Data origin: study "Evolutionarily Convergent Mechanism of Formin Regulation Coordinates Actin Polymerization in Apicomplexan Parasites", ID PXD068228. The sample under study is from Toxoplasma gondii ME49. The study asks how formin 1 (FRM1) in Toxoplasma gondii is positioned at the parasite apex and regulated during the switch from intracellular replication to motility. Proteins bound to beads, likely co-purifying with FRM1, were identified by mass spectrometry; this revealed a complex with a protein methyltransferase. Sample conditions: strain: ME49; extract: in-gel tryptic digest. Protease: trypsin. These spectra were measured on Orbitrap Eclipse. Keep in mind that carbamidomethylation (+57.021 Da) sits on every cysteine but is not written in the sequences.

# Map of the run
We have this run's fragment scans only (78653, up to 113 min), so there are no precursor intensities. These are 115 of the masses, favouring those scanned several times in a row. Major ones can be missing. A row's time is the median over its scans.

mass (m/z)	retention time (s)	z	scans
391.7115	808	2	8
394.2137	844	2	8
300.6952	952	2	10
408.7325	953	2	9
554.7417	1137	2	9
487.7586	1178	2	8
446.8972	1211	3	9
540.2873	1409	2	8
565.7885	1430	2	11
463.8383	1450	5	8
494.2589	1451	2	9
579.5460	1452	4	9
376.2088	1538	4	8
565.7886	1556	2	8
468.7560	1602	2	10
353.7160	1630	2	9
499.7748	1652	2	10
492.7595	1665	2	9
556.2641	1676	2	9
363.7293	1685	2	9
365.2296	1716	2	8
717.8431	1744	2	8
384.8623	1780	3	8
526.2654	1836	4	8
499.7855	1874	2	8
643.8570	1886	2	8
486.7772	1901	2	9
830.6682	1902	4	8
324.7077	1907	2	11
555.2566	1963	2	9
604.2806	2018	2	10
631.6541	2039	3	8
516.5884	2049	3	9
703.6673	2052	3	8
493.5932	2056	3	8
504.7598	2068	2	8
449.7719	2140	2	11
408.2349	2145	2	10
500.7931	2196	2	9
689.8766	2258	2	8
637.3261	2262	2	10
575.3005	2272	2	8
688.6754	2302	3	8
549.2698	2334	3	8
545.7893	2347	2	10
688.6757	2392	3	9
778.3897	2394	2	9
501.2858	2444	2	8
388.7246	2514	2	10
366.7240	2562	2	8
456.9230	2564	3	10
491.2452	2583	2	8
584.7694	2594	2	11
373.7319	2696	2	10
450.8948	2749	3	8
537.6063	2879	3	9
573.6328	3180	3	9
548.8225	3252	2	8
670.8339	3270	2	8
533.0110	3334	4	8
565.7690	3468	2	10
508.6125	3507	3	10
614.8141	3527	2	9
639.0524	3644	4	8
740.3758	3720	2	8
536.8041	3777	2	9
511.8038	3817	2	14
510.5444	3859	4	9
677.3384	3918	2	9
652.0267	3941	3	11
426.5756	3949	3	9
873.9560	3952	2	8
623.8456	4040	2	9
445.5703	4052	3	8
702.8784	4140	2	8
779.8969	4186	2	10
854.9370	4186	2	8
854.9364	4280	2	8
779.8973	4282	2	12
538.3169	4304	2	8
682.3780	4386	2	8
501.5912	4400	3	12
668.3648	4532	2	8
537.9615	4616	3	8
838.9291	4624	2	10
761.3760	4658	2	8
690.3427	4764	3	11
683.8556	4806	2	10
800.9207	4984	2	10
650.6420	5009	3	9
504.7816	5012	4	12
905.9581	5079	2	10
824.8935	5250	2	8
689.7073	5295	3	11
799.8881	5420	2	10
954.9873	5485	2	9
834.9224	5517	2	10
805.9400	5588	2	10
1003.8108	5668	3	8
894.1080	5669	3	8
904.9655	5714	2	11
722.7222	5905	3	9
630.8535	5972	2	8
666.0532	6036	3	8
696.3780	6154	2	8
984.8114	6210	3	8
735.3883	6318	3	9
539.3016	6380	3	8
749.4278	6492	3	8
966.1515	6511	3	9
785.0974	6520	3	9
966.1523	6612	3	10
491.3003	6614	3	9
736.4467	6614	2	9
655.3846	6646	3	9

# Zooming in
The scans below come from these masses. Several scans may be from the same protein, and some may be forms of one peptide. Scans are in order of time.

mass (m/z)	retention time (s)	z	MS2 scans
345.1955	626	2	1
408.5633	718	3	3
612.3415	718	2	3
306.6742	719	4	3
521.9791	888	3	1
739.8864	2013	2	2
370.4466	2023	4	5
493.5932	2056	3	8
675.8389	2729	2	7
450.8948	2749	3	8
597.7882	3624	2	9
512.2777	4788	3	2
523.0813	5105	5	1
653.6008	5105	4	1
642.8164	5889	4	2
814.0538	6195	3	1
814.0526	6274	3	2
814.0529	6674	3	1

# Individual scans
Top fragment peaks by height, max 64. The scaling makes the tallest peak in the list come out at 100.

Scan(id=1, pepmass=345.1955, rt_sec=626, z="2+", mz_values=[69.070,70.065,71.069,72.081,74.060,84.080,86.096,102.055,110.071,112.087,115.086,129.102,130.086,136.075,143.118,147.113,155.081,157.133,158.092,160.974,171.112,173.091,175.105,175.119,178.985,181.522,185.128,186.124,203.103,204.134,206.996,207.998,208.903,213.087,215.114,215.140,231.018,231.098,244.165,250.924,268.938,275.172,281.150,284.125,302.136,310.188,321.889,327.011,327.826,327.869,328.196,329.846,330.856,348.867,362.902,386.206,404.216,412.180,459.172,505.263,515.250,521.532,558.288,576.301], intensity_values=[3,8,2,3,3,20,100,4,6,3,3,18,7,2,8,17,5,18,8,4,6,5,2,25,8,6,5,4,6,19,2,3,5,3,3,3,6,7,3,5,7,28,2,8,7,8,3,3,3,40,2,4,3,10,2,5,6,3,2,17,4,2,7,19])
Shortlist: {"IATEAGK": "99%"}
Peak identities: 147.113 is y1; 204.134 is y2; 275.172 is y3; 404.216 is y4; 505.263 is y5; 576.301 is y6; 185.128 is b2; 129.102 is y1-H2O; 130.086 is y1-NH3; 186.124 is y2-H2O; 386.206 is y4-H2O; 558.288 is y6-H2O; 157.133 is a2; 155.081 is internal AT-H2O; 173.091 is internal AT; 203.103 is internal TE-CO; 213.087 is internal TE-H2O; 231.098 is internal TE; 284.125 is internal ATE-H2O; 302.136 is internal ATE; 74.060 is immonium T; 84.080 is immonium K-NH3; 86.096 is immonium L/I; 102.055 is immonium E

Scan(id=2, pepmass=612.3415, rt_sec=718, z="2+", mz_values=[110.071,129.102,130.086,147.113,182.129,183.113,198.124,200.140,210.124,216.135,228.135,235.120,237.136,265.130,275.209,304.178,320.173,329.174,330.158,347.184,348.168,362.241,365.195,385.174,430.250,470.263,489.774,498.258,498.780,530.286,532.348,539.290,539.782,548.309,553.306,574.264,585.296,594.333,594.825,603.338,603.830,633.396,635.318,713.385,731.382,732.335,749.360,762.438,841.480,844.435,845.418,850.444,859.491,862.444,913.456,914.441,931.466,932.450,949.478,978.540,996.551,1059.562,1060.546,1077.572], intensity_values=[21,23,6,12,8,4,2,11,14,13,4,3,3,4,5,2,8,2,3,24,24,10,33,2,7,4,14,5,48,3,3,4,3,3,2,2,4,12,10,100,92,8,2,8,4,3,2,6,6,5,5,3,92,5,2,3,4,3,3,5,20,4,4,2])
Shortlist: {"QVHPETGISKK": "99%"}
Peak identities: 147.113 is y1; 275.209 is y2; 362.241 is y3; 532.348 is y5; 633.396 is y6; 762.438 is y7; 859.491 is y8; 430.250 is y8^2; 996.551 is y9; 498.780 is y9^2; 548.309 is y10^2; 228.135 is b2; 365.195 is b3; 749.360 is b7; 862.444 is b8; 949.478 is b9; 1077.572 is b10; 539.290 is b10^2; 129.102 is y1-H2O; 130.086 is y1-NH3; 841.480 is y8-H2O; 978.540 is y9-H2O; 489.774 is y9-H2O^2; 210.124 is b2-H2O; 347.184 is b3-H2O; 348.168 is b3-NH3; 574.264 is b5-NH3; 732.335 is b7-NH3; 844.435 is b8-H2O; 845.418 is b8-NH3; 931.466 is b9-H2O; 932.450 is b9-NH3; 1059.562 is b10-H2O; 1060.546 is b10-NH3; 530.286 is b10-H2O^2; 200.140 is a2; 603.338 is parent-H2O^2; 603.830 is parent-NH3^2; 198.124 is internal SK-H2O; 216.135 is internal SK; 235.120 is internal HP; 237.136 is internal VH; 385.174 is internal PETG; 498.258 is internal PETGI; 110.071 is immonium H

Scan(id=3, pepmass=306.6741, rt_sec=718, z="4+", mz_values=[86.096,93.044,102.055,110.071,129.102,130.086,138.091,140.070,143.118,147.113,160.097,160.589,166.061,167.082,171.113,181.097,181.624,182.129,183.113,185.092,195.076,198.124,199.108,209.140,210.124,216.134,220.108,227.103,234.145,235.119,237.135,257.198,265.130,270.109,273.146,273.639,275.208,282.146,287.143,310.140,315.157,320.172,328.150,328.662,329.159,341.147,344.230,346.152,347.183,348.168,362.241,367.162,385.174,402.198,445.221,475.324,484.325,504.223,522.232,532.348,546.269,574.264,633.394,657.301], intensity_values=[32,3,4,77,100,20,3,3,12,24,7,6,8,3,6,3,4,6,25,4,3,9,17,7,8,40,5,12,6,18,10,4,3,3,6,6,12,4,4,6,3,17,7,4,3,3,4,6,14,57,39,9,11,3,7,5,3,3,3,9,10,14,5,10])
Same neutral mass as scan 2, in a different charge state and at about the same time. The peaks in common include scan 2's y1, y2, y3, y5 and y6.
Shortlist: {"QVHPETGISKK": "99%"}
Peak identities: 147.113 is y1; 275.208 is y2; 362.241 is y3; 181.624 is y3^2; 475.324 is y4; 532.348 is y5; 633.394 is y6; 129.102 is y1-H2O; 130.086 is y1-NH3; 257.198 is y2-H2O; 344.230 is y3-H2O; 210.124 is b2-H2O; 347.183 is b3-H2O; 348.168 is b3-NH3; 445.221 is b4-NH3; 574.264 is b5-NH3; 287.143 is b5-H2O^2; 143.118 is internal GI-CO; 171.113 is internal GI; 198.124 is internal SK-H2O; 199.108 is internal PE-CO; 209.140 is internal VH-CO; 216.134 is internal SK; 227.103 is internal PE; 235.119 is internal HP; 237.135 is internal VH; 310.140 is internal PET-H2O; 328.150 is internal PET; 385.174 is internal PETG; 86.096 is immonium L/I; 102.055 is immonium E; 110.071 is immonium H

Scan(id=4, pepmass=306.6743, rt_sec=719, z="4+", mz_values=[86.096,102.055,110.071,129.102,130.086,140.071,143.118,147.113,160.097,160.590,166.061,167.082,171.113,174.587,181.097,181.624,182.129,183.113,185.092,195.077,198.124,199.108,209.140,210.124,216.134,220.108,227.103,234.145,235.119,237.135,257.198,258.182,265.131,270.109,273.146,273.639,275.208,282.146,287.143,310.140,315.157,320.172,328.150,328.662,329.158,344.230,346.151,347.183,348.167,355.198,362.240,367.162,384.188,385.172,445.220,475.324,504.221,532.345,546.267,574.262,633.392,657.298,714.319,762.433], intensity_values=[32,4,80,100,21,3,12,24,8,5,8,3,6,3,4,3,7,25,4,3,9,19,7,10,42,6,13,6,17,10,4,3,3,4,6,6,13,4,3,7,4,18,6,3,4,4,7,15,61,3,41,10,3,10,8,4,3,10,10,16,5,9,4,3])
Same neutral mass as scan 2, in a different charge state and at about the same time. The peaks in common include scan 2's y1, y2, y3, y5, y6 and y7.
Shortlist: {"QVHPETGISKK": "99%"}
Peak identities: 147.113 is y1; 275.208 is y2; 362.240 is y3; 181.624 is y3^2; 475.324 is y4; 532.345 is y5; 633.392 is y6; 762.433 is y7; 129.102 is y1-H2O; 130.086 is y1-NH3; 257.198 is y2-H2O; 258.182 is y2-NH3; 344.230 is y3-H2O; 210.124 is b2-H2O; 347.183 is b3-H2O; 348.167 is b3-NH3; 174.587 is b3-NH3^2; 445.220 is b4-NH3; 574.262 is b5-NH3; 287.143 is b5-H2O^2; 143.118 is internal GI-CO; 171.113 is internal GI; 198.124 is internal SK-H2O; 199.108 is internal PE-CO; 209.140 is internal VH-CO; 216.134 is internal SK; 227.103 is internal PE; 235.119 is internal HP; 237.135 is internal VH; 310.140 is internal PET-H2O; 328.150 is internal PET; 385.172 is internal PETG; 86.096 is immonium L/I; 102.055 is immonium E; 110.071 is immonium H

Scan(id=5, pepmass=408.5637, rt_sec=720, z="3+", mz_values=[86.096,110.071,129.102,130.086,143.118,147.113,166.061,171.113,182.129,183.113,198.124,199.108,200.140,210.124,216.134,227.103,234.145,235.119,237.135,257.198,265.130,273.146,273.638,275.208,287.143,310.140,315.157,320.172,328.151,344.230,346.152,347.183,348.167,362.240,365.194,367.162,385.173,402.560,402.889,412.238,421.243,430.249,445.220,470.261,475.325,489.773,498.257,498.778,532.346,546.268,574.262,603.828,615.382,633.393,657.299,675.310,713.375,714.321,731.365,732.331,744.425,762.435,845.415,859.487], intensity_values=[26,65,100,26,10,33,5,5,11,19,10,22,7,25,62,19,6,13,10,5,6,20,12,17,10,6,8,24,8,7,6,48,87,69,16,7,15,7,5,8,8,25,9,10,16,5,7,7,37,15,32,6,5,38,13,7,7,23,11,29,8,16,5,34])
The same neutral mass as scan 2, in a different charge state and at about the same time. Shared peaks include that scan's y2, y3, y5, y6, y7, y8, y8^2 and y9^2.
Shortlist: {"QVHPETGISKK": "99%"}
Peak identities: 147.113 is y1; 275.208 is y2; 362.240 is y3; 475.325 is y4; 532.346 is y5; 633.393 is y6; 762.435 is y7; 859.487 is y8; 430.249 is y8^2; 498.778 is y9^2; 365.194 is b3; 129.102 is y1-H2O; 130.086 is y1-NH3; 257.198 is y2-H2O; 344.230 is y3-H2O; 615.382 is y6-H2O; 744.425 is y7-H2O; 421.243 is y8-H2O^2; 489.773 is y9-H2O^2; 210.124 is b2-H2O; 347.183 is b3-H2O; 348.167 is b3-NH3; 445.220 is b4-NH3; 574.262 is b5-NH3; 287.143 is b5-H2O^2; 675.310 is b6-NH3; 732.331 is b7-NH3; 845.415 is b8-NH3; 200.140 is a2; 402.560 is parent-H2O^3; 402.889 is parent-NH3^3; 143.118 is internal GI-CO; 171.113 is internal GI; 198.124 is internal SK-H2O; 199.108 is internal PE-CO; 216.134 is internal SK; 227.103 is internal PE; 235.119 is internal HP; 237.135 is internal VH; 310.140 is internal PET-H2O; 328.151 is internal PET; 385.173 is internal PETG; 498.257 is internal PETGI; 86.096 is immonium L/I; 110.071 is immonium H

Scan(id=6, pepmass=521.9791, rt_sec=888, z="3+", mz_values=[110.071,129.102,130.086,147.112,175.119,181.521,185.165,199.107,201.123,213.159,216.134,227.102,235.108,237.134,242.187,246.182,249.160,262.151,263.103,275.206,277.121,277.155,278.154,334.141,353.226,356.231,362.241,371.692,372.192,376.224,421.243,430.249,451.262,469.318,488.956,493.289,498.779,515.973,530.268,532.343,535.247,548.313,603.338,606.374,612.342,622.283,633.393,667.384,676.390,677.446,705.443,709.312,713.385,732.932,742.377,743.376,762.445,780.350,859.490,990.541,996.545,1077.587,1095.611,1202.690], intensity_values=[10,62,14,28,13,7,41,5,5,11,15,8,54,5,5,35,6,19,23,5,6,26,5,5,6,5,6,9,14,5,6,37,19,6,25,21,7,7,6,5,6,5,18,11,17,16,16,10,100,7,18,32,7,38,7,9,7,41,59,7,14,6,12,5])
Relative to scan 5, the neutral mass is about 340.25 Da heavier. Shared peaks include scan 5's y2, y3, y5, y6, y7, y8, y8^2 and y9^2. Moved by the same mass: that scan's b3 to 705.443 (b6 here).
Shortlist: {"VLKQVHPETGISKK": "99%"}
Peak identities: 147.112 is y1; 275.206 is y2; 362.241 is y3; 532.343 is y5; 633.393 is y6; 762.445 is y7; 859.490 is y8; 430.249 is y8^2; 996.545 is y9; 498.779 is y9^2; 1095.611 is y10; 548.313 is y10^2; 612.342 is y11^2; 676.390 is y12^2; 451.262 is y12^3; 732.932 is y13^2; 488.956 is y13^3; 213.159 is b2; 469.318 is b4; 705.443 is b6; 353.226 is b6^2; 1202.690 is b11; 129.102 is y1-H2O; 130.086 is y1-NH3; 421.243 is y8-H2O^2; 603.338 is y11-H2O^2; 667.384 is y12-H2O^2; 185.165 is a2; 677.446 is a6; 515.973 is parent-H2O^3; 199.107 is internal PE-CO; 201.123 is internal IS; 216.134 is internal SK; 227.102 is internal PE; 237.134 is internal VH; 242.187 is internal LK; 356.231 is internal KQV; 493.289 is internal KQVH; 110.071 is immonium H

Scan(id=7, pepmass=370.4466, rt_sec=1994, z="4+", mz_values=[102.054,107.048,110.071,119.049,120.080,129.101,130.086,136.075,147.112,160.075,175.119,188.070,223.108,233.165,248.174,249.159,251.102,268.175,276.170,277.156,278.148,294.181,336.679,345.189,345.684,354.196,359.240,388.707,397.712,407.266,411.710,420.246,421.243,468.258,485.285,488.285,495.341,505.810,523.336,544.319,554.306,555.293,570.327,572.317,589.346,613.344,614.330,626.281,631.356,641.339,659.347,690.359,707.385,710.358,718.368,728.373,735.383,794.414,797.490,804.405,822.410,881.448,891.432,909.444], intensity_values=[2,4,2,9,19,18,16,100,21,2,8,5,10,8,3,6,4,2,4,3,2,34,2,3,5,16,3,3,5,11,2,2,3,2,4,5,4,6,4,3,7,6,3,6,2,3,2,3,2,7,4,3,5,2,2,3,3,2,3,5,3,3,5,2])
Shortlist: {"KRAESYSSYIFK": "99%"}
Peak identities: 147.112 is y1; 294.181 is y2; 407.266 is y3; 570.327 is y4; 485.285 is b4; 572.317 is b5; 735.383 is b6; 822.410 is b7; 411.710 is b7^2; 909.444 is b8; 129.101 is y1-H2O; 130.086 is y1-NH3; 276.170 is y2-H2O; 277.156 is y2-NH3; 268.175 is b2-NH3; 468.258 is b4-NH3; 554.306 is b5-H2O; 555.293 is b5-NH3; 278.148 is b5-NH3^2; 804.405 is b7-H2O; 891.432 is b8-H2O; 544.319 is a5; 707.385 is a6; 794.414 is a7; 881.448 is a8; 223.108 is internal SY-CO; 251.102 is internal SY; 102.054 is immonium E; 120.080 is immonium F; 136.075 is immonium Y

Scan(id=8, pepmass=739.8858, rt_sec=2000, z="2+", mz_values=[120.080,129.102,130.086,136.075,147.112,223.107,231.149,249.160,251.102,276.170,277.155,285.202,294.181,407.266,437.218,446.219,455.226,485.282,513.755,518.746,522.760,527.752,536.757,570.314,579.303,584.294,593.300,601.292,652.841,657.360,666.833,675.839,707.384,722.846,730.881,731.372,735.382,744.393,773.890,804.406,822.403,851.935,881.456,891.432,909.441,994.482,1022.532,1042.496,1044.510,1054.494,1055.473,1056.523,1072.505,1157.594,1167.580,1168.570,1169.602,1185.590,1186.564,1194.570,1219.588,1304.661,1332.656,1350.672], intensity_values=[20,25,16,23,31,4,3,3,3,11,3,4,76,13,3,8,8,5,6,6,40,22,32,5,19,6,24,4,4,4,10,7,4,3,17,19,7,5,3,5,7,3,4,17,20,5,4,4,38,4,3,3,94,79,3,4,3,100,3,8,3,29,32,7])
Same neutral mass as scan 7, at another charge and at about the same time. Recurring here: that scan's b4, b6, b7, b8, y1, y2 and y3.
Shortlist: {"KRAESYSSYIFK": "99%"}
Peak identities: 147.112 is y1; 294.181 is y2; 407.266 is y3; 657.360 is y5; 744.393 is y6; 994.482 is y8; 1194.570 is y10; 1350.672 is y11; 675.839 is y11^2; 285.202 is b2; 485.282 is b4; 735.382 is b6; 822.403 is b7; 909.441 is b8; 455.226 is b8^2; 1072.505 is b9; 536.757 is b9^2; 1185.590 is b10; 593.300 is b10^2; 1332.656 is b11; 666.833 is b11^2; 129.102 is y1-H2O; 130.086 is y1-NH3; 276.170 is y2-H2O; 277.155 is y2-NH3; 804.406 is b7-H2O; 891.432 is b8-H2O; 446.219 is b8-H2O^2; 1054.494 is b9-H2O; 1055.473 is b9-NH3; 527.752 is b9-H2O^2; 1167.580 is b10-H2O; 1168.570 is b10-NH3; 584.294 is b10-H2O^2; 707.384 is a6; 1044.510 is a9; 1157.594 is a10; 1304.661 is a11; 730.881 is parent-H2O^2; 731.372 is parent-NH3^2; 223.107 is internal SY-CO; 251.102 is internal SY; 120.080 is immonium F; 136.075 is immonium Y

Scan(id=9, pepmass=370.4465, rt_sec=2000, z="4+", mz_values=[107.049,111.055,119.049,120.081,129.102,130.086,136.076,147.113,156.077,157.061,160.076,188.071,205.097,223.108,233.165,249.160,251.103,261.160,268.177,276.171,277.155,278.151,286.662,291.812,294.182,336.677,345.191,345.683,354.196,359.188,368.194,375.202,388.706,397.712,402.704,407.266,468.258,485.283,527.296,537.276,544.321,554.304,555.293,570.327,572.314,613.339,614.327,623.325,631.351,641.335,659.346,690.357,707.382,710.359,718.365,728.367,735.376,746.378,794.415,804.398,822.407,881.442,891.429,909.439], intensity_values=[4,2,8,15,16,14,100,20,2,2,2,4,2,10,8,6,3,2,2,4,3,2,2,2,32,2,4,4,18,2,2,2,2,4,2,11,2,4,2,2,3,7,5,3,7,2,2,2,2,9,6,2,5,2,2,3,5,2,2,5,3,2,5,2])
Same neutral mass as scan 8, at another charge and at about the same time. The peaks in common include scan 8's b4, b6, b7, b8, y1, y2 and y3.
Shortlist: {"KRAESYSSYIFK": "99%"}
Peak identities: 147.113 is y1; 294.182 is y2; 407.266 is y3; 570.327 is y4; 485.283 is b4; 572.314 is b5; 286.662 is b5^2; 735.376 is b6; 368.194 is b6^2; 822.407 is b7; 909.439 is b8; 129.102 is y1-H2O; 130.086 is y1-NH3; 276.171 is y2-H2O; 277.155 is y2-NH3; 268.177 is b2-NH3; 468.258 is b4-NH3; 554.304 is b5-H2O; 555.293 is b5-NH3; 278.151 is b5-NH3^2; 359.188 is b6-H2O^2; 804.398 is b7-H2O; 402.704 is b7-H2O^2; 891.429 is b8-H2O; 544.321 is a5; 707.382 is a6; 794.415 is a7; 881.442 is a8; 223.108 is internal SY-CO; 233.165 is internal IF-CO; 251.103 is internal SY; 261.160 is internal IF; 120.081 is immonium F; 136.076 is immonium Y

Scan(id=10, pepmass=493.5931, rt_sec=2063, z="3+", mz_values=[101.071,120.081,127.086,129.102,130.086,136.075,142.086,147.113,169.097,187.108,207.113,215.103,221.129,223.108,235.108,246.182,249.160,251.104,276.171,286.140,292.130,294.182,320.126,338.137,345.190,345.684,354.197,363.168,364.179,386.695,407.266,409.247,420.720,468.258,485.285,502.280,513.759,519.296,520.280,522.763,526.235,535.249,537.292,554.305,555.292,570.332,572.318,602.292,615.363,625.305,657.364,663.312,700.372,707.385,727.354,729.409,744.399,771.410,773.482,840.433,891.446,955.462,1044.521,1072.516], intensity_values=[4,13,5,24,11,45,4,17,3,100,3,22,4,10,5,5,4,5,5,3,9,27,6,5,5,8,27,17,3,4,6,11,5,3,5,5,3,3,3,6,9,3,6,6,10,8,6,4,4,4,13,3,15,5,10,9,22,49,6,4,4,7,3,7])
Same neutral mass as scan 7, at another charge. Shared peaks include that scan's b4, b5, y1, y2, y3 and y4.
Shortlist: {"KRAESYSSYIFK": "99%"}
Peak identities: 147.113 is y1; 294.182 is y2; 407.266 is y3; 570.332 is y4; 657.364 is y5; 744.399 is y6; 485.285 is b4; 572.318 is b5; 1072.516 is b9; 129.102 is y1-H2O; 130.086 is y1-NH3; 276.171 is y2-H2O; 468.258 is b4-NH3; 554.305 is b5-H2O; 555.292 is b5-NH3; 891.446 is b8-H2O; 1044.521 is a9; 320.126 is internal SYS-H2O; 338.137 is internal SYS; 120.081 is immonium F; 136.075 is immonium Y

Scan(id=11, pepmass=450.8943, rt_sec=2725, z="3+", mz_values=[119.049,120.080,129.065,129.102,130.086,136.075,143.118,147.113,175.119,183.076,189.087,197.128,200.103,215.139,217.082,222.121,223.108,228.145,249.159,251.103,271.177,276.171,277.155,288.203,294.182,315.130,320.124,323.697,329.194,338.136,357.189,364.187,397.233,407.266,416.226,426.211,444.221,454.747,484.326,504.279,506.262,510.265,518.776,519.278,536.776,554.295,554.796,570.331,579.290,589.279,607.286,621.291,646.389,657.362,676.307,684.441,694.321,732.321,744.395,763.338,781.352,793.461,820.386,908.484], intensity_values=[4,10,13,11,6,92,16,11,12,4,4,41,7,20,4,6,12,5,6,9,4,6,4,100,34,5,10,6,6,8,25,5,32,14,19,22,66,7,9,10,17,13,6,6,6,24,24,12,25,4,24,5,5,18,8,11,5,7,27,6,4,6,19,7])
Relative to scan 9, the neutral mass is about 128.10 Da lighter. Shared peaks include scan 9's y1, y2, y3 and y4. Moved by the same mass: scan 9's b4 to 357.189 (b3 here), b5 to 444.221 (b4 here), b6 to 607.286 (b5 here), b7 to 694.321 (b6 here), b8 to 781.352 (b7 here).
Shortlist: {"RAESYSSYIFK": "99%"}
Peak identities: 147.113 is y1; 294.182 is y2; 407.266 is y3; 570.331 is y4; 657.362 is y5; 744.395 is y6; 228.145 is b2; 357.189 is b3; 444.221 is b4; 607.286 is b5; 694.321 is b6; 781.352 is b7; 129.102 is y1-H2O; 130.086 is y1-NH3; 276.171 is y2-H2O; 277.155 is y2-NH3; 364.187 is y6-NH3^2; 426.211 is b4-H2O; 589.279 is b5-H2O; 676.307 is b6-H2O; 763.338 is b7-H2O; 329.194 is a3; 416.226 is a4; 579.290 is a5; 189.087 is internal ES-CO; 217.082 is internal ES; 223.108 is internal SY-CO; 251.103 is internal SY; 320.124 is internal SYS-H2O; 338.136 is internal SYS; 120.080 is immonium F; 136.075 is immonium Y

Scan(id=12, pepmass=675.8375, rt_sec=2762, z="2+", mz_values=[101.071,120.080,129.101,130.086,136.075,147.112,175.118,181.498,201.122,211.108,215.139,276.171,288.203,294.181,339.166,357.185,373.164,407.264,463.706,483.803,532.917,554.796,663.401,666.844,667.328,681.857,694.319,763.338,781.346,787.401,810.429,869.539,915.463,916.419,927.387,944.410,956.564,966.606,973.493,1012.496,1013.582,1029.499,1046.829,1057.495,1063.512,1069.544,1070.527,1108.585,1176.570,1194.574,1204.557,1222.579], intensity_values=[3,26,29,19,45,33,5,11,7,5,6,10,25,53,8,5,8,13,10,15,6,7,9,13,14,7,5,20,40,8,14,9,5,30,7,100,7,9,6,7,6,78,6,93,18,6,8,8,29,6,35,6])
Same neutral mass as scan 11, at another charge. Recurring here: scan 11's b3, b6, b7, y1, y2 and y3.
Shortlist: {"RAESYSSYIFK": "99%"}
Peak identities: 147.112 is y1; 294.181 is y2; 407.264 is y3; 1194.574 is y10; 357.185 is b3; 694.319 is b6; 781.346 is b7; 944.410 is b8; 1057.495 is b9; 1204.557 is b10; 129.101 is y1-H2O; 130.086 is y1-NH3; 276.171 is y2-H2O; 763.338 is b7-H2O; 927.387 is b8-NH3; 463.706 is b8-H2O^2; 916.419 is a8; 1029.499 is a9; 1176.570 is a10; 667.328 is parent-NH3^2; 120.080 is immonium F; 136.075 is immonium Y
Likely co-fragmented peptide: LRPPAGAPPVGPGASSGANPVR, charge 3, m/z 675.70; its peaks: 175.118 is y1; 787.401 is y8; 915.463 is y10; 956.564 is b10; 1013.582 is b11

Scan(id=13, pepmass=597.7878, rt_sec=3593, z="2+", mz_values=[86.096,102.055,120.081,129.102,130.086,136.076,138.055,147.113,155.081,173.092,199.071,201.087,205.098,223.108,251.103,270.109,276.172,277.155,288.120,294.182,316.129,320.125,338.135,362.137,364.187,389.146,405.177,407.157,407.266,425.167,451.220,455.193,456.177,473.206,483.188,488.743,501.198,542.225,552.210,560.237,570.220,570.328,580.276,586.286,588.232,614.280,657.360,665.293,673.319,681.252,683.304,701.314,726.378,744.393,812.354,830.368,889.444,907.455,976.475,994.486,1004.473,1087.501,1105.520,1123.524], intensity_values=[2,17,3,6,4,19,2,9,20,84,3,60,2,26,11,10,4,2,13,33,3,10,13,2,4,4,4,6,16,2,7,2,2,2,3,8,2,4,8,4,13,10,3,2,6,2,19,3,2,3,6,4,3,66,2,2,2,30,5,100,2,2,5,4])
Relative to scan 12, this peptide measures about 156.10 Da lighter. Shared peaks include that scan's y1, y2 and y3. Shifted by that mass: scan 12's b3 to 201.087 (b2 here).
Shortlist: {"AESYSSYIFK": "99%"}
Peak identities: 147.113 is y1; 294.182 is y2; 407.266 is y3; 570.328 is y4; 657.360 is y5; 744.393 is y6; 907.455 is y7; 994.486 is y8; 1123.524 is y9; 201.087 is b2; 288.120 is b3; 129.102 is y1-H2O; 130.086 is y1-NH3; 276.172 is y2-H2O; 277.155 is y2-NH3; 726.378 is y6-H2O; 364.187 is y6-NH3^2; 889.444 is y7-H2O; 976.475 is y8-H2O; 488.743 is y8-H2O^2; 1105.520 is y9-H2O; 270.109 is b3-H2O; 173.092 is a2; 223.108 is internal SY-CO; 251.103 is internal SY; 320.125 is internal SYS-H2O; 338.135 is internal SYS; 425.167 is internal SYSS; 451.220 is internal SSYI; 501.198 is internal YSSY; 86.096 is immonium L/I; 102.055 is immonium E; 120.081 is immonium F; 136.076 is immonium Y

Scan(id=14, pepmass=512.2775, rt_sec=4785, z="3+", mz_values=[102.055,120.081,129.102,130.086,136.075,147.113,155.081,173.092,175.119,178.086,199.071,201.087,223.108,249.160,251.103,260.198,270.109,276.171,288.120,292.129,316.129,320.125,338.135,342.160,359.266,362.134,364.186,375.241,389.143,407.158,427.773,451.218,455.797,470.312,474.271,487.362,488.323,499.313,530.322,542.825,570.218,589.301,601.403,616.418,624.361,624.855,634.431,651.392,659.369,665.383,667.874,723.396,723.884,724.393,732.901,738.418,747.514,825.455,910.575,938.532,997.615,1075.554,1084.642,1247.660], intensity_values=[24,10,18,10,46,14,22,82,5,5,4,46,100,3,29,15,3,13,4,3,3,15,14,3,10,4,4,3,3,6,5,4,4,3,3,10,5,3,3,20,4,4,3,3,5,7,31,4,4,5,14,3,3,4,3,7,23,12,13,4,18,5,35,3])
Against scan 13, the neutral mass is about 340.25 Da heavier. Shared peaks include scan 13's b2, b3 and y1. Shifted by that mass: that scan's y2 to 634.431 (y5 here), y3 to 747.514 (y6 here), y4 to 910.575 (y7 here), y5 to 997.615 (y8 here), y6 to 1084.642 (y9 here).
Shortlist: {"AESYSSYIFKVLK": "99%"}
Peak identities: 147.113 is y1; 260.198 is y2; 359.266 is y3; 487.362 is y4; 634.431 is y5; 747.514 is y6; 910.575 is y7; 455.797 is y7^2; 997.615 is y8; 499.313 is y8^2; 1084.642 is y9; 542.825 is y9^2; 624.361 is y10^2; 667.874 is y11^2; 201.087 is b2; 288.120 is b3; 129.102 is y1-H2O; 130.086 is y1-NH3; 723.396 is y12-H2O^2; 723.884 is y12-NH3^2; 270.109 is b3-H2O; 173.092 is a2; 223.108 is internal SY-CO; 251.103 is internal SY; 276.171 is internal FK; 320.125 is internal SYS-H2O; 338.135 is internal SYS; 364.186 is internal SYI; 375.241 is internal FKV; 451.218 is internal SSYI; 488.323 is internal IFKV; 102.055 is immonium E; 120.081 is immonium F; 136.075 is immonium Y

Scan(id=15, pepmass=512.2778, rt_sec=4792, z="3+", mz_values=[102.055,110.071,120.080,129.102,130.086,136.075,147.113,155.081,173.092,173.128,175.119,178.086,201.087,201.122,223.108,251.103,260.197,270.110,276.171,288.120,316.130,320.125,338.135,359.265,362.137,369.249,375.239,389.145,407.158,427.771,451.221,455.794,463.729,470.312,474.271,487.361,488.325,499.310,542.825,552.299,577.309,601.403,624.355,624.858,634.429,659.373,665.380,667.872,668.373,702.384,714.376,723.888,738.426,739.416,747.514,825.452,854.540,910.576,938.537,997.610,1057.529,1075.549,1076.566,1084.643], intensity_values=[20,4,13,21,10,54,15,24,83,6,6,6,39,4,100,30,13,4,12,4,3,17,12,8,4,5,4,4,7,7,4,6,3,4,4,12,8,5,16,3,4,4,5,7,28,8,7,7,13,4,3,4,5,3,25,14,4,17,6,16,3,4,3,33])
Same precursor as scan 14 and at about the same time. Recurring here: scan 14's y7, y7^2, y8, y8^2, y9, y9^2, y10^2 and y11^2.
Shortlist: {"AESYSSYIFKVLK": "99%"}
Peak identities: 147.113 is y1; 260.197 is y2; 359.265 is y3; 487.361 is y4; 634.429 is y5; 747.514 is y6; 910.576 is y7; 455.794 is y7^2; 997.610 is y8; 499.310 is y8^2; 1084.643 is y9; 542.825 is y9^2; 624.355 is y10^2; 667.872 is y11^2; 201.087 is b2; 288.120 is b3; 129.102 is y1-H2O; 130.086 is y1-NH3; 723.888 is y12-NH3^2; 270.110 is b3-H2O; 173.092 is a2; 223.108 is internal SY-CO; 251.103 is internal SY; 276.171 is internal FK; 320.125 is internal SYS-H2O; 338.135 is internal SYS; 375.239 is internal FKV; 451.221 is internal SSYI; 488.325 is internal IFKV; 102.055 is immonium E; 120.080 is immonium F; 136.075 is immonium Y

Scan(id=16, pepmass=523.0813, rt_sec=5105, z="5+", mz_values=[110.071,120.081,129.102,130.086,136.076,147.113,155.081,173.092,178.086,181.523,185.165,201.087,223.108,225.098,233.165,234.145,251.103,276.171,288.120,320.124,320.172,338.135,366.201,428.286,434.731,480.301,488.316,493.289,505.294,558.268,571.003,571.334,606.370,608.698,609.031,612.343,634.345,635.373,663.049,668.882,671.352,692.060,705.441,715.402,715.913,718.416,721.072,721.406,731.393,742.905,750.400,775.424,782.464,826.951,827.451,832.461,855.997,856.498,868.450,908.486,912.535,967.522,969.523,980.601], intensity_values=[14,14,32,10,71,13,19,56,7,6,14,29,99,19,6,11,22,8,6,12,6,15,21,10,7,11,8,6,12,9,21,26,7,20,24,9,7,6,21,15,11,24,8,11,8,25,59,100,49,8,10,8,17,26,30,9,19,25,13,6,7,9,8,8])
Compared with scan 15, the neutral mass is about 1076.56 Da heavier. Shared peaks include scan 15's b2, b3 and y1.
Shortlist: {"AESYSSYIFKVLKQVHPETGISK": "99%"}
Peak identities: 147.113 is y1; 234.145 is y2; 505.294 is y5; 634.345 is y6; 731.393 is y7; 366.201 is y7^2; 868.450 is y8; 434.731 is y8^2; 967.522 is y9; 612.343 is y11^2; 668.882 is y12^2; 718.416 is y13^2; 782.464 is y14^2; 855.997 is y15^2; 571.003 is y15^3; 912.535 is y16^2; 608.698 is y16^3; 663.049 is y17^3; 692.060 is y18^3; 721.072 is y19^3; 775.424 is y20^3; 201.087 is b2; 288.120 is b3; 129.102 is y1-H2O; 130.086 is y1-NH3; 750.400 is b13-NH3^2; 173.092 is a2; 223.108 is internal SY-CO; 251.103 is internal SY; 276.171 is internal FK; 320.124 is internal SYS-H2O; 338.135 is internal SYS; 493.289 is internal KQVH; 110.071 is immonium H; 120.081 is immonium F; 136.076 is immonium Y; 571.334 is y15^3 13C; 609.031 is y16^3 13C; 721.406 is y19^3 13C; 856.498 is y15^2 13C

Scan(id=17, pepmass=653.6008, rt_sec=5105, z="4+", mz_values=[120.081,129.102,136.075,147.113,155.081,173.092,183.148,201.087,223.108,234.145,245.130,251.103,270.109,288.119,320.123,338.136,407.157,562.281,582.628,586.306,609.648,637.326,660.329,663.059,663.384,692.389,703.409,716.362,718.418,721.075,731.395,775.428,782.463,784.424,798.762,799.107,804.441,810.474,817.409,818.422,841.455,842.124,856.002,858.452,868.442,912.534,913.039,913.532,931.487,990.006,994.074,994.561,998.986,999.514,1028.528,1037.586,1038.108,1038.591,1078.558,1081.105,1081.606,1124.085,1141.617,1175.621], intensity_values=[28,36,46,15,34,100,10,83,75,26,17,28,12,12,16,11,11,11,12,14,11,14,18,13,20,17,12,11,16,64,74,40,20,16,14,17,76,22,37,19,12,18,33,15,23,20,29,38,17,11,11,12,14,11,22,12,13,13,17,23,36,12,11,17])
The same neutral mass as scan 16, at another charge and at about the same time. Shared peaks include scan 16's y8, y13^2, y14^2, y15^2, y16^2, y17^3, y19^3 and y20^3.
Shortlist: {"AESYSSYIFKVLKQVHPETGISK": "99%"}
Peak identities: 147.113 is y1; 234.145 is y2; 731.395 is y7; 868.442 is y8; 718.418 is y13^2; 782.463 is y14^2; 856.002 is y15^2; 912.534 is y16^2; 994.074 is y17^2; 663.059 is y17^3; 1037.586 is y18^2; 1081.105 is y19^2; 721.075 is y19^3; 775.428 is y20^3; 804.441 is y21^3; 201.087 is b2; 288.119 is b3; 129.102 is y1-H2O; 1078.558 is y10-NH3; 270.109 is b3-H2O; 1124.085 is b20-H2O^2; 173.092 is a2; 223.108 is internal SY-CO; 251.103 is internal SY; 320.123 is internal SYS-H2O; 338.136 is internal SYS; 120.081 is immonium F; 136.075 is immonium Y; 913.039 is y16^2 13C; 1081.606 is y19^2 13C

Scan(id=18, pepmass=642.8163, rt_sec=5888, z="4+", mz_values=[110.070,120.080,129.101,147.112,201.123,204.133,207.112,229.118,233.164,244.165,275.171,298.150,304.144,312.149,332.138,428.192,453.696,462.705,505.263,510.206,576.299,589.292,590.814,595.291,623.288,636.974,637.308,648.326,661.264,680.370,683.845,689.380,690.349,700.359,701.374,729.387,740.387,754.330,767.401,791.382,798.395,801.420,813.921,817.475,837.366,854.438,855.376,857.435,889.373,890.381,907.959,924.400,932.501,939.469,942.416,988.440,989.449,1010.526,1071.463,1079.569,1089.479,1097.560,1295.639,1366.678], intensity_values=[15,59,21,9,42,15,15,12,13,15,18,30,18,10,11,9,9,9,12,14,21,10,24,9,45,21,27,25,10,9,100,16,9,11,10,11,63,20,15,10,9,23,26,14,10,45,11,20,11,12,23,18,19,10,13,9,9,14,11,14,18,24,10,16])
Compared with scan 1, the neutral mass is about 1878.86 Da heavier. The peaks in common include that scan's y1, y2, y3, y5 and y6.
Shortlist: {"KSM(ox)M(ox)IMTSFIADTFDKIATEAGK": "99%"}
Peak identities: 147.112 is y1; 204.133 is y2; 275.171 is y3; 505.263 is y5; 576.299 is y6; 689.380 is y7; 817.475 is y8; 932.501 is y9; 1079.569 is y10; 590.814 is y11^2; 1295.639 is y12; 648.326 is y12^2; 1366.678 is y13; 683.845 is y13^2; 740.387 is y14^2; 813.921 is y15^2; 857.435 is y16^2; 907.959 is y17^2; 510.206 is b4; 623.288 is b5; 312.149 is b5^2; 754.330 is b6; 855.376 is b7; 428.192 is b7^2; 942.416 is b8; 1089.479 is b9; 637.308 is b11^2; 129.101 is y1-H2O; 791.382 is b7-CH4SO; 837.366 is b7-H2O; 924.400 is b8-H2O; 462.705 is b8-H2O^2; 1071.463 is b9-H2O; 595.291 is a5; 120.080 is immonium F

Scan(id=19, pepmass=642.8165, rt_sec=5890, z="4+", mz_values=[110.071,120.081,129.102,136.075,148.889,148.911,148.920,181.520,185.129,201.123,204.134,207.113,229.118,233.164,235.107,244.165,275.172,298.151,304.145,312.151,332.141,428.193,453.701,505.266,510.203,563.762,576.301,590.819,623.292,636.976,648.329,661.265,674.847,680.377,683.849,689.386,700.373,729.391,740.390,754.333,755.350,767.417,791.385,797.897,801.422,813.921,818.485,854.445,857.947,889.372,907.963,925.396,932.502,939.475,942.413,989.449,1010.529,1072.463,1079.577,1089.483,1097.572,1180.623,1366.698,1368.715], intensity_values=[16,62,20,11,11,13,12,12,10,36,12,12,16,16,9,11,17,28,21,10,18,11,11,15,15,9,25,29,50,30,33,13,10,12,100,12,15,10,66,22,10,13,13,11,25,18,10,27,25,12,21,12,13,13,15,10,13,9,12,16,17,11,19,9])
The same precursor as scan 18 and at about the same time. Shared peaks include that scan's y10, y11^2, y12^2, y13, y13^2, y14^2, y15^2 and y17^2.
Shortlist: {"KSM(ox)M(ox)IMTSFIADTFDKIATEAGK": "99%"}
Peak identities: 204.134 is y2; 275.172 is y3; 505.266 is y5; 576.301 is y6; 689.386 is y7; 932.502 is y9; 1079.577 is y10; 1180.623 is y11; 590.819 is y11^2; 648.329 is y12^2; 1366.698 is y13; 683.849 is y13^2; 740.390 is y14^2; 813.921 is y15^2; 907.963 is y17^2; 510.203 is b4; 623.292 is b5; 312.151 is b5^2; 754.333 is b6; 428.193 is b7^2; 942.413 is b8; 1089.483 is b9; 129.102 is y1-H2O; 674.847 is y13-H2O^2; 791.385 is b7-CH4SO; 925.396 is b8-NH3; 1072.463 is b9-NH3; 185.129 is internal IA; 207.113 is internal SF-CO; 235.107 is internal SF; 120.081 is immonium F

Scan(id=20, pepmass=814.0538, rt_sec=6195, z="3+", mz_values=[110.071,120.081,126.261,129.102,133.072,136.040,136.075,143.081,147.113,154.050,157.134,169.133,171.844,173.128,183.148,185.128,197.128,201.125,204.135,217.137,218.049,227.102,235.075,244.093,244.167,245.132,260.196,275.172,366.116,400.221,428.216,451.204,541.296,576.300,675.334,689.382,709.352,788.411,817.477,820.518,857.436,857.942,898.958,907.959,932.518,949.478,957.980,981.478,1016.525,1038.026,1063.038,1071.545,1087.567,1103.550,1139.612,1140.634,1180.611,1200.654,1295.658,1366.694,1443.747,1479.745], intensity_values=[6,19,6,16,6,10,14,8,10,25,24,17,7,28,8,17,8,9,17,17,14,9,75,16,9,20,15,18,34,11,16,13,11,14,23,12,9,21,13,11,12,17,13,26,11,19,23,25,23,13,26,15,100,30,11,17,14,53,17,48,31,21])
Against scan 18, the neutral mass is about 128.10 Da lighter. Shared peaks include scan 18's y6, y7, y8, y9, y12, y13, y16^2 and y17^2.
Shortlist: {"SM(ox)MIM(ox)TSFIADTFDKIATEAGK": "99%"}
Peak identities: 147.113 is y1; 204.135 is y2; 275.172 is y3; 576.300 is y6; 689.382 is y7; 817.477 is y8; 932.518 is y9; 1180.611 is y11; 1295.658 is y12; 1366.694 is y13; 1479.745 is y14; 857.436 is y16^2; 907.959 is y17^2; 981.478 is y18^2; 1038.026 is y19^2; 1103.550 is y20^2; 235.075 is b2; 366.116 is b3; 129.102 is y1-H2O; 675.334 is y13-NH3^2; 898.958 is y17-H2O^2; 949.478 is y18-CH4SO^2; 1071.545 is y20-CH4SO^2; 120.081 is immonium F; 857.942 is y16^2 13C

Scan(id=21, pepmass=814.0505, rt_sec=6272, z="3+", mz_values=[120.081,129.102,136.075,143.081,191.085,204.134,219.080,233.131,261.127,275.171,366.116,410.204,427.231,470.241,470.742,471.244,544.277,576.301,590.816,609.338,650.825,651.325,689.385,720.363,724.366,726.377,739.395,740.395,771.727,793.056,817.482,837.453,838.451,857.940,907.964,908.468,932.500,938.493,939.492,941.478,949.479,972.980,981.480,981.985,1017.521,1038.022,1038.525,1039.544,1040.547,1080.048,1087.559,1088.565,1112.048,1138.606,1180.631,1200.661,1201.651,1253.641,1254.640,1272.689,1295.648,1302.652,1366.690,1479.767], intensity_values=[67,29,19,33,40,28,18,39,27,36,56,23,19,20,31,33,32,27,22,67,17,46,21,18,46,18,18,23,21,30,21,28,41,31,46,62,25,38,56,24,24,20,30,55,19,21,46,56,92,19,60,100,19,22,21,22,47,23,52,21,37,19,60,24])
Same precursor as scan 20. A modification may sit on another residue here, which would move the fragments between the two sites. The peaks in common include that scan's y9, y11, y12, y13, y14, y17^2, y18^2 and y19^2.
Shortlist: {"SMM(ox)IM(ox)TSFIADTFDKIATEAGK": "95%"}
Peak identities: 204.134 is y2; 275.171 is y3; 576.301 is y6; 689.385 is y7; 817.482 is y8; 932.500 is y9; 1180.631 is y11; 590.816 is y11^2; 1295.648 is y12; 1366.690 is y13; 1479.767 is y14; 740.395 is y14^2; 907.964 is y17^2; 981.480 is y18^2; 1038.022 is y19^2; 219.080 is b2; 366.116 is b3; 129.102 is y1-H2O; 949.479 is y18-CH4SO^2; 972.980 is y18-NH3^2; 191.085 is a2; 120.081 is immonium F; 908.468 is y17^2 13C; 981.985 is y18^2 13C; 1038.525 is y19^2 13C
Likely co-fragmented peptide: KCHSLIEAFVDVTTLDGYTLR, charge 3, m/z 813.42; its peaks: 609.338 is y5; 724.366 is y6; 739.395 is b6; 837.453 is y7; 938.493 is y8; 1039.544 is y9; 1138.606 is y10; 1253.641 is y11

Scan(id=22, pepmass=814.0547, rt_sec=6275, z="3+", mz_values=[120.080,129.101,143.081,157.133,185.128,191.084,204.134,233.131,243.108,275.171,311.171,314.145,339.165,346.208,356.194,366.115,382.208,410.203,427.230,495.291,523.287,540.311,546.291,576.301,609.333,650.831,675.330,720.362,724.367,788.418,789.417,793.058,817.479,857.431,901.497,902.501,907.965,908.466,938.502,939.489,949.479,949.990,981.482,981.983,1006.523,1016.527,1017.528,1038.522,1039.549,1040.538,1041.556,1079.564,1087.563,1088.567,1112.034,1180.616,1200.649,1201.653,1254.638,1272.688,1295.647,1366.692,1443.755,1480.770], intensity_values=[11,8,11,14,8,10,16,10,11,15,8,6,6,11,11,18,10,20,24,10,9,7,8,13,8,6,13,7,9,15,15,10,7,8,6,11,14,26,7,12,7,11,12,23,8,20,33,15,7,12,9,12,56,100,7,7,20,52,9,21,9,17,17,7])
The same precursor as scan 20. A modification may sit on another residue here, which would move the fragments between the two sites. Shared peaks include scan 20's y6, y8, y11, y12, y13, y16^2, y17^2 and y18^2.
Shortlist: {"SMM(ox)IM(ox)TSFIADTFDKIATEAGK": "65%", "SM(ox)MIM(ox)TSFIADTFDKIATEAGK": "35%"}
Too few site-determining ions to place the modification firmly.
Peak identities for the first candidate: 204.134 is y2; 275.171 is y3; 576.301 is y6; 817.479 is y8; 1079.564 is y10; 1180.616 is y11; 1295.647 is y12; 1366.692 is y13; 857.431 is y16^2; 907.965 is y17^2; 981.482 is y18^2; 366.115 is b3; 129.101 is y1-H2O; 675.330 is y13-NH3^2; 949.479 is y18-CH4SO^2; 191.084 is a2; 120.080 is immonium F; 908.466 is y17^2 13C; 981.983 is y18^2 13C

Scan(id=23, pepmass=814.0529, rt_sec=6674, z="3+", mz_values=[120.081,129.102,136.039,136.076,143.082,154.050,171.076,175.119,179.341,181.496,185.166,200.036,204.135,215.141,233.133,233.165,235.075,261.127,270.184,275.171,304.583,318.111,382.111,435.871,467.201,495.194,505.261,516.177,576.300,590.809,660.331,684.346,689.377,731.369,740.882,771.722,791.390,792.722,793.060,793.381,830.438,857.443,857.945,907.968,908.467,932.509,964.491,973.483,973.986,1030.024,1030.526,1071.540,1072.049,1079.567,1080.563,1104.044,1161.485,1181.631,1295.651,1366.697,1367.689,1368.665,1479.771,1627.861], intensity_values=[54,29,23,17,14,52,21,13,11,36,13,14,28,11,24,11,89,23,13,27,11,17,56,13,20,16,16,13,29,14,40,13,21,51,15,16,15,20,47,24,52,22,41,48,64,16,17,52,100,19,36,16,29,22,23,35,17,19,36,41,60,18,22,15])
Same precursor as scan 20, but 8 min later. A modification may sit on another residue here, which would move the fragments between the two sites. Recurring here: scan 20's y6, y7, y9, y12, y13, y14, y16^2 and y17^2.
Shortlist: {"SM(ox)M(ox)IMTSFIADTFDKIATEAGK": "99%"}
Peak identities: 204.135 is y2; 275.171 is y3; 505.261 is y5; 576.300 is y6; 689.377 is y7; 932.509 is y9; 1079.567 is y10; 590.809 is y11^2; 1295.651 is y12; 1366.697 is y13; 1479.771 is y14; 857.443 is y16^2; 907.968 is y17^2; 973.483 is y18^2; 1030.024 is y19^2; 235.075 is b2; 382.111 is b3; 495.194 is b4; 129.102 is y1-H2O; 964.491 is y18-H2O^2; 171.076 is b2-CH4SO; 318.111 is b3-CH4SO; 467.201 is a4; 792.722 is parent-CH4SO^3; 120.081 is immonium F; 793.060 is parent-CH4SO^3 13C; 857.945 is y16^2 13C; 908.467 is y17^2 13C; 973.986 is y18^2 13C; 1030.526 is y19^2 13C; 1080.563 is y10 13C; 1367.689 is y13 13C

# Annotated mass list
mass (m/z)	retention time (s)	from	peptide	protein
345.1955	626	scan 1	IATEAGK	a variant or close relative of Histone H2B (A0A125YHE2)
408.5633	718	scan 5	QVHPETGISKK	Histone H2B (A0A125YHE2)
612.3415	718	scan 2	QVHPETGISKK	Histone H2B (A0A125YHE2)
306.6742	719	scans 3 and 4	QVHPETGISKK	Histone H2B (A0A125YHE2)
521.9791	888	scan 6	VLKQVHPETGISKK	Histone H2B (A0A125YHE2)
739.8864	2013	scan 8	KRAESYSSYIFK	Histone H2B (A0A125YHE2)
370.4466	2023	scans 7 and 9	KRAESYSSYIFK	Histone H2B (A0A125YHE2)
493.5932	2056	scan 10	KRAESYSSYIFK	Histone H2B (A0A125YHE2)
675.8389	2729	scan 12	RAESYSSYIFK	Histone H2B (A0A125YHE2)
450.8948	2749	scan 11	RAESYSSYIFK	Histone H2B (A0A125YHE2)
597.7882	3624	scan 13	AESYSSYIFK	Histone H2B (A0A125YHE2)
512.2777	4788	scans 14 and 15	AESYSSYIFKVLK	Histone H2B (A0A125YHE2)
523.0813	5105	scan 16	AESYSSYIFKVLKQVHPETGISK	Histone H2B (A0A125YHE2)
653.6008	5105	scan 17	AESYSSYIFKVLKQVHPETGISK	Histone H2B (A0A125YHE2)
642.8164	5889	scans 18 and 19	KSM(ox)M(ox)IMTSFIADTFDKIATEAGK	a variant or close relative of Histone H2B (A0A125YHE2)
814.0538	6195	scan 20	SM(ox)MIM(ox)TSFIADTFDKIATEAGK	a variant or close relative of Histone H2B (A0A125YHE2)
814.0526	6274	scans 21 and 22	SMM(ox)IM(ox)TSFIADTFDKIATEAGK	a variant or close relative of Histone H2B (A0A125YHE2)
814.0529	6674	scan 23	SM(ox)M(ox)IMTSFIADTFDKIATEAGK	a variant or close relative of Histone H2B (A0A125YHE2)

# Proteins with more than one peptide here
- Scans 1, 2, 3, 4, 5, 6, 7, 8, 9, 10, 11, 12, 13, 14, 15, 16, 17, 18, 19, 20, 21, 22 and 23: 10 peptides of Histone H2B (TGME49_305160, A0A125YHE2) or of its close relatives.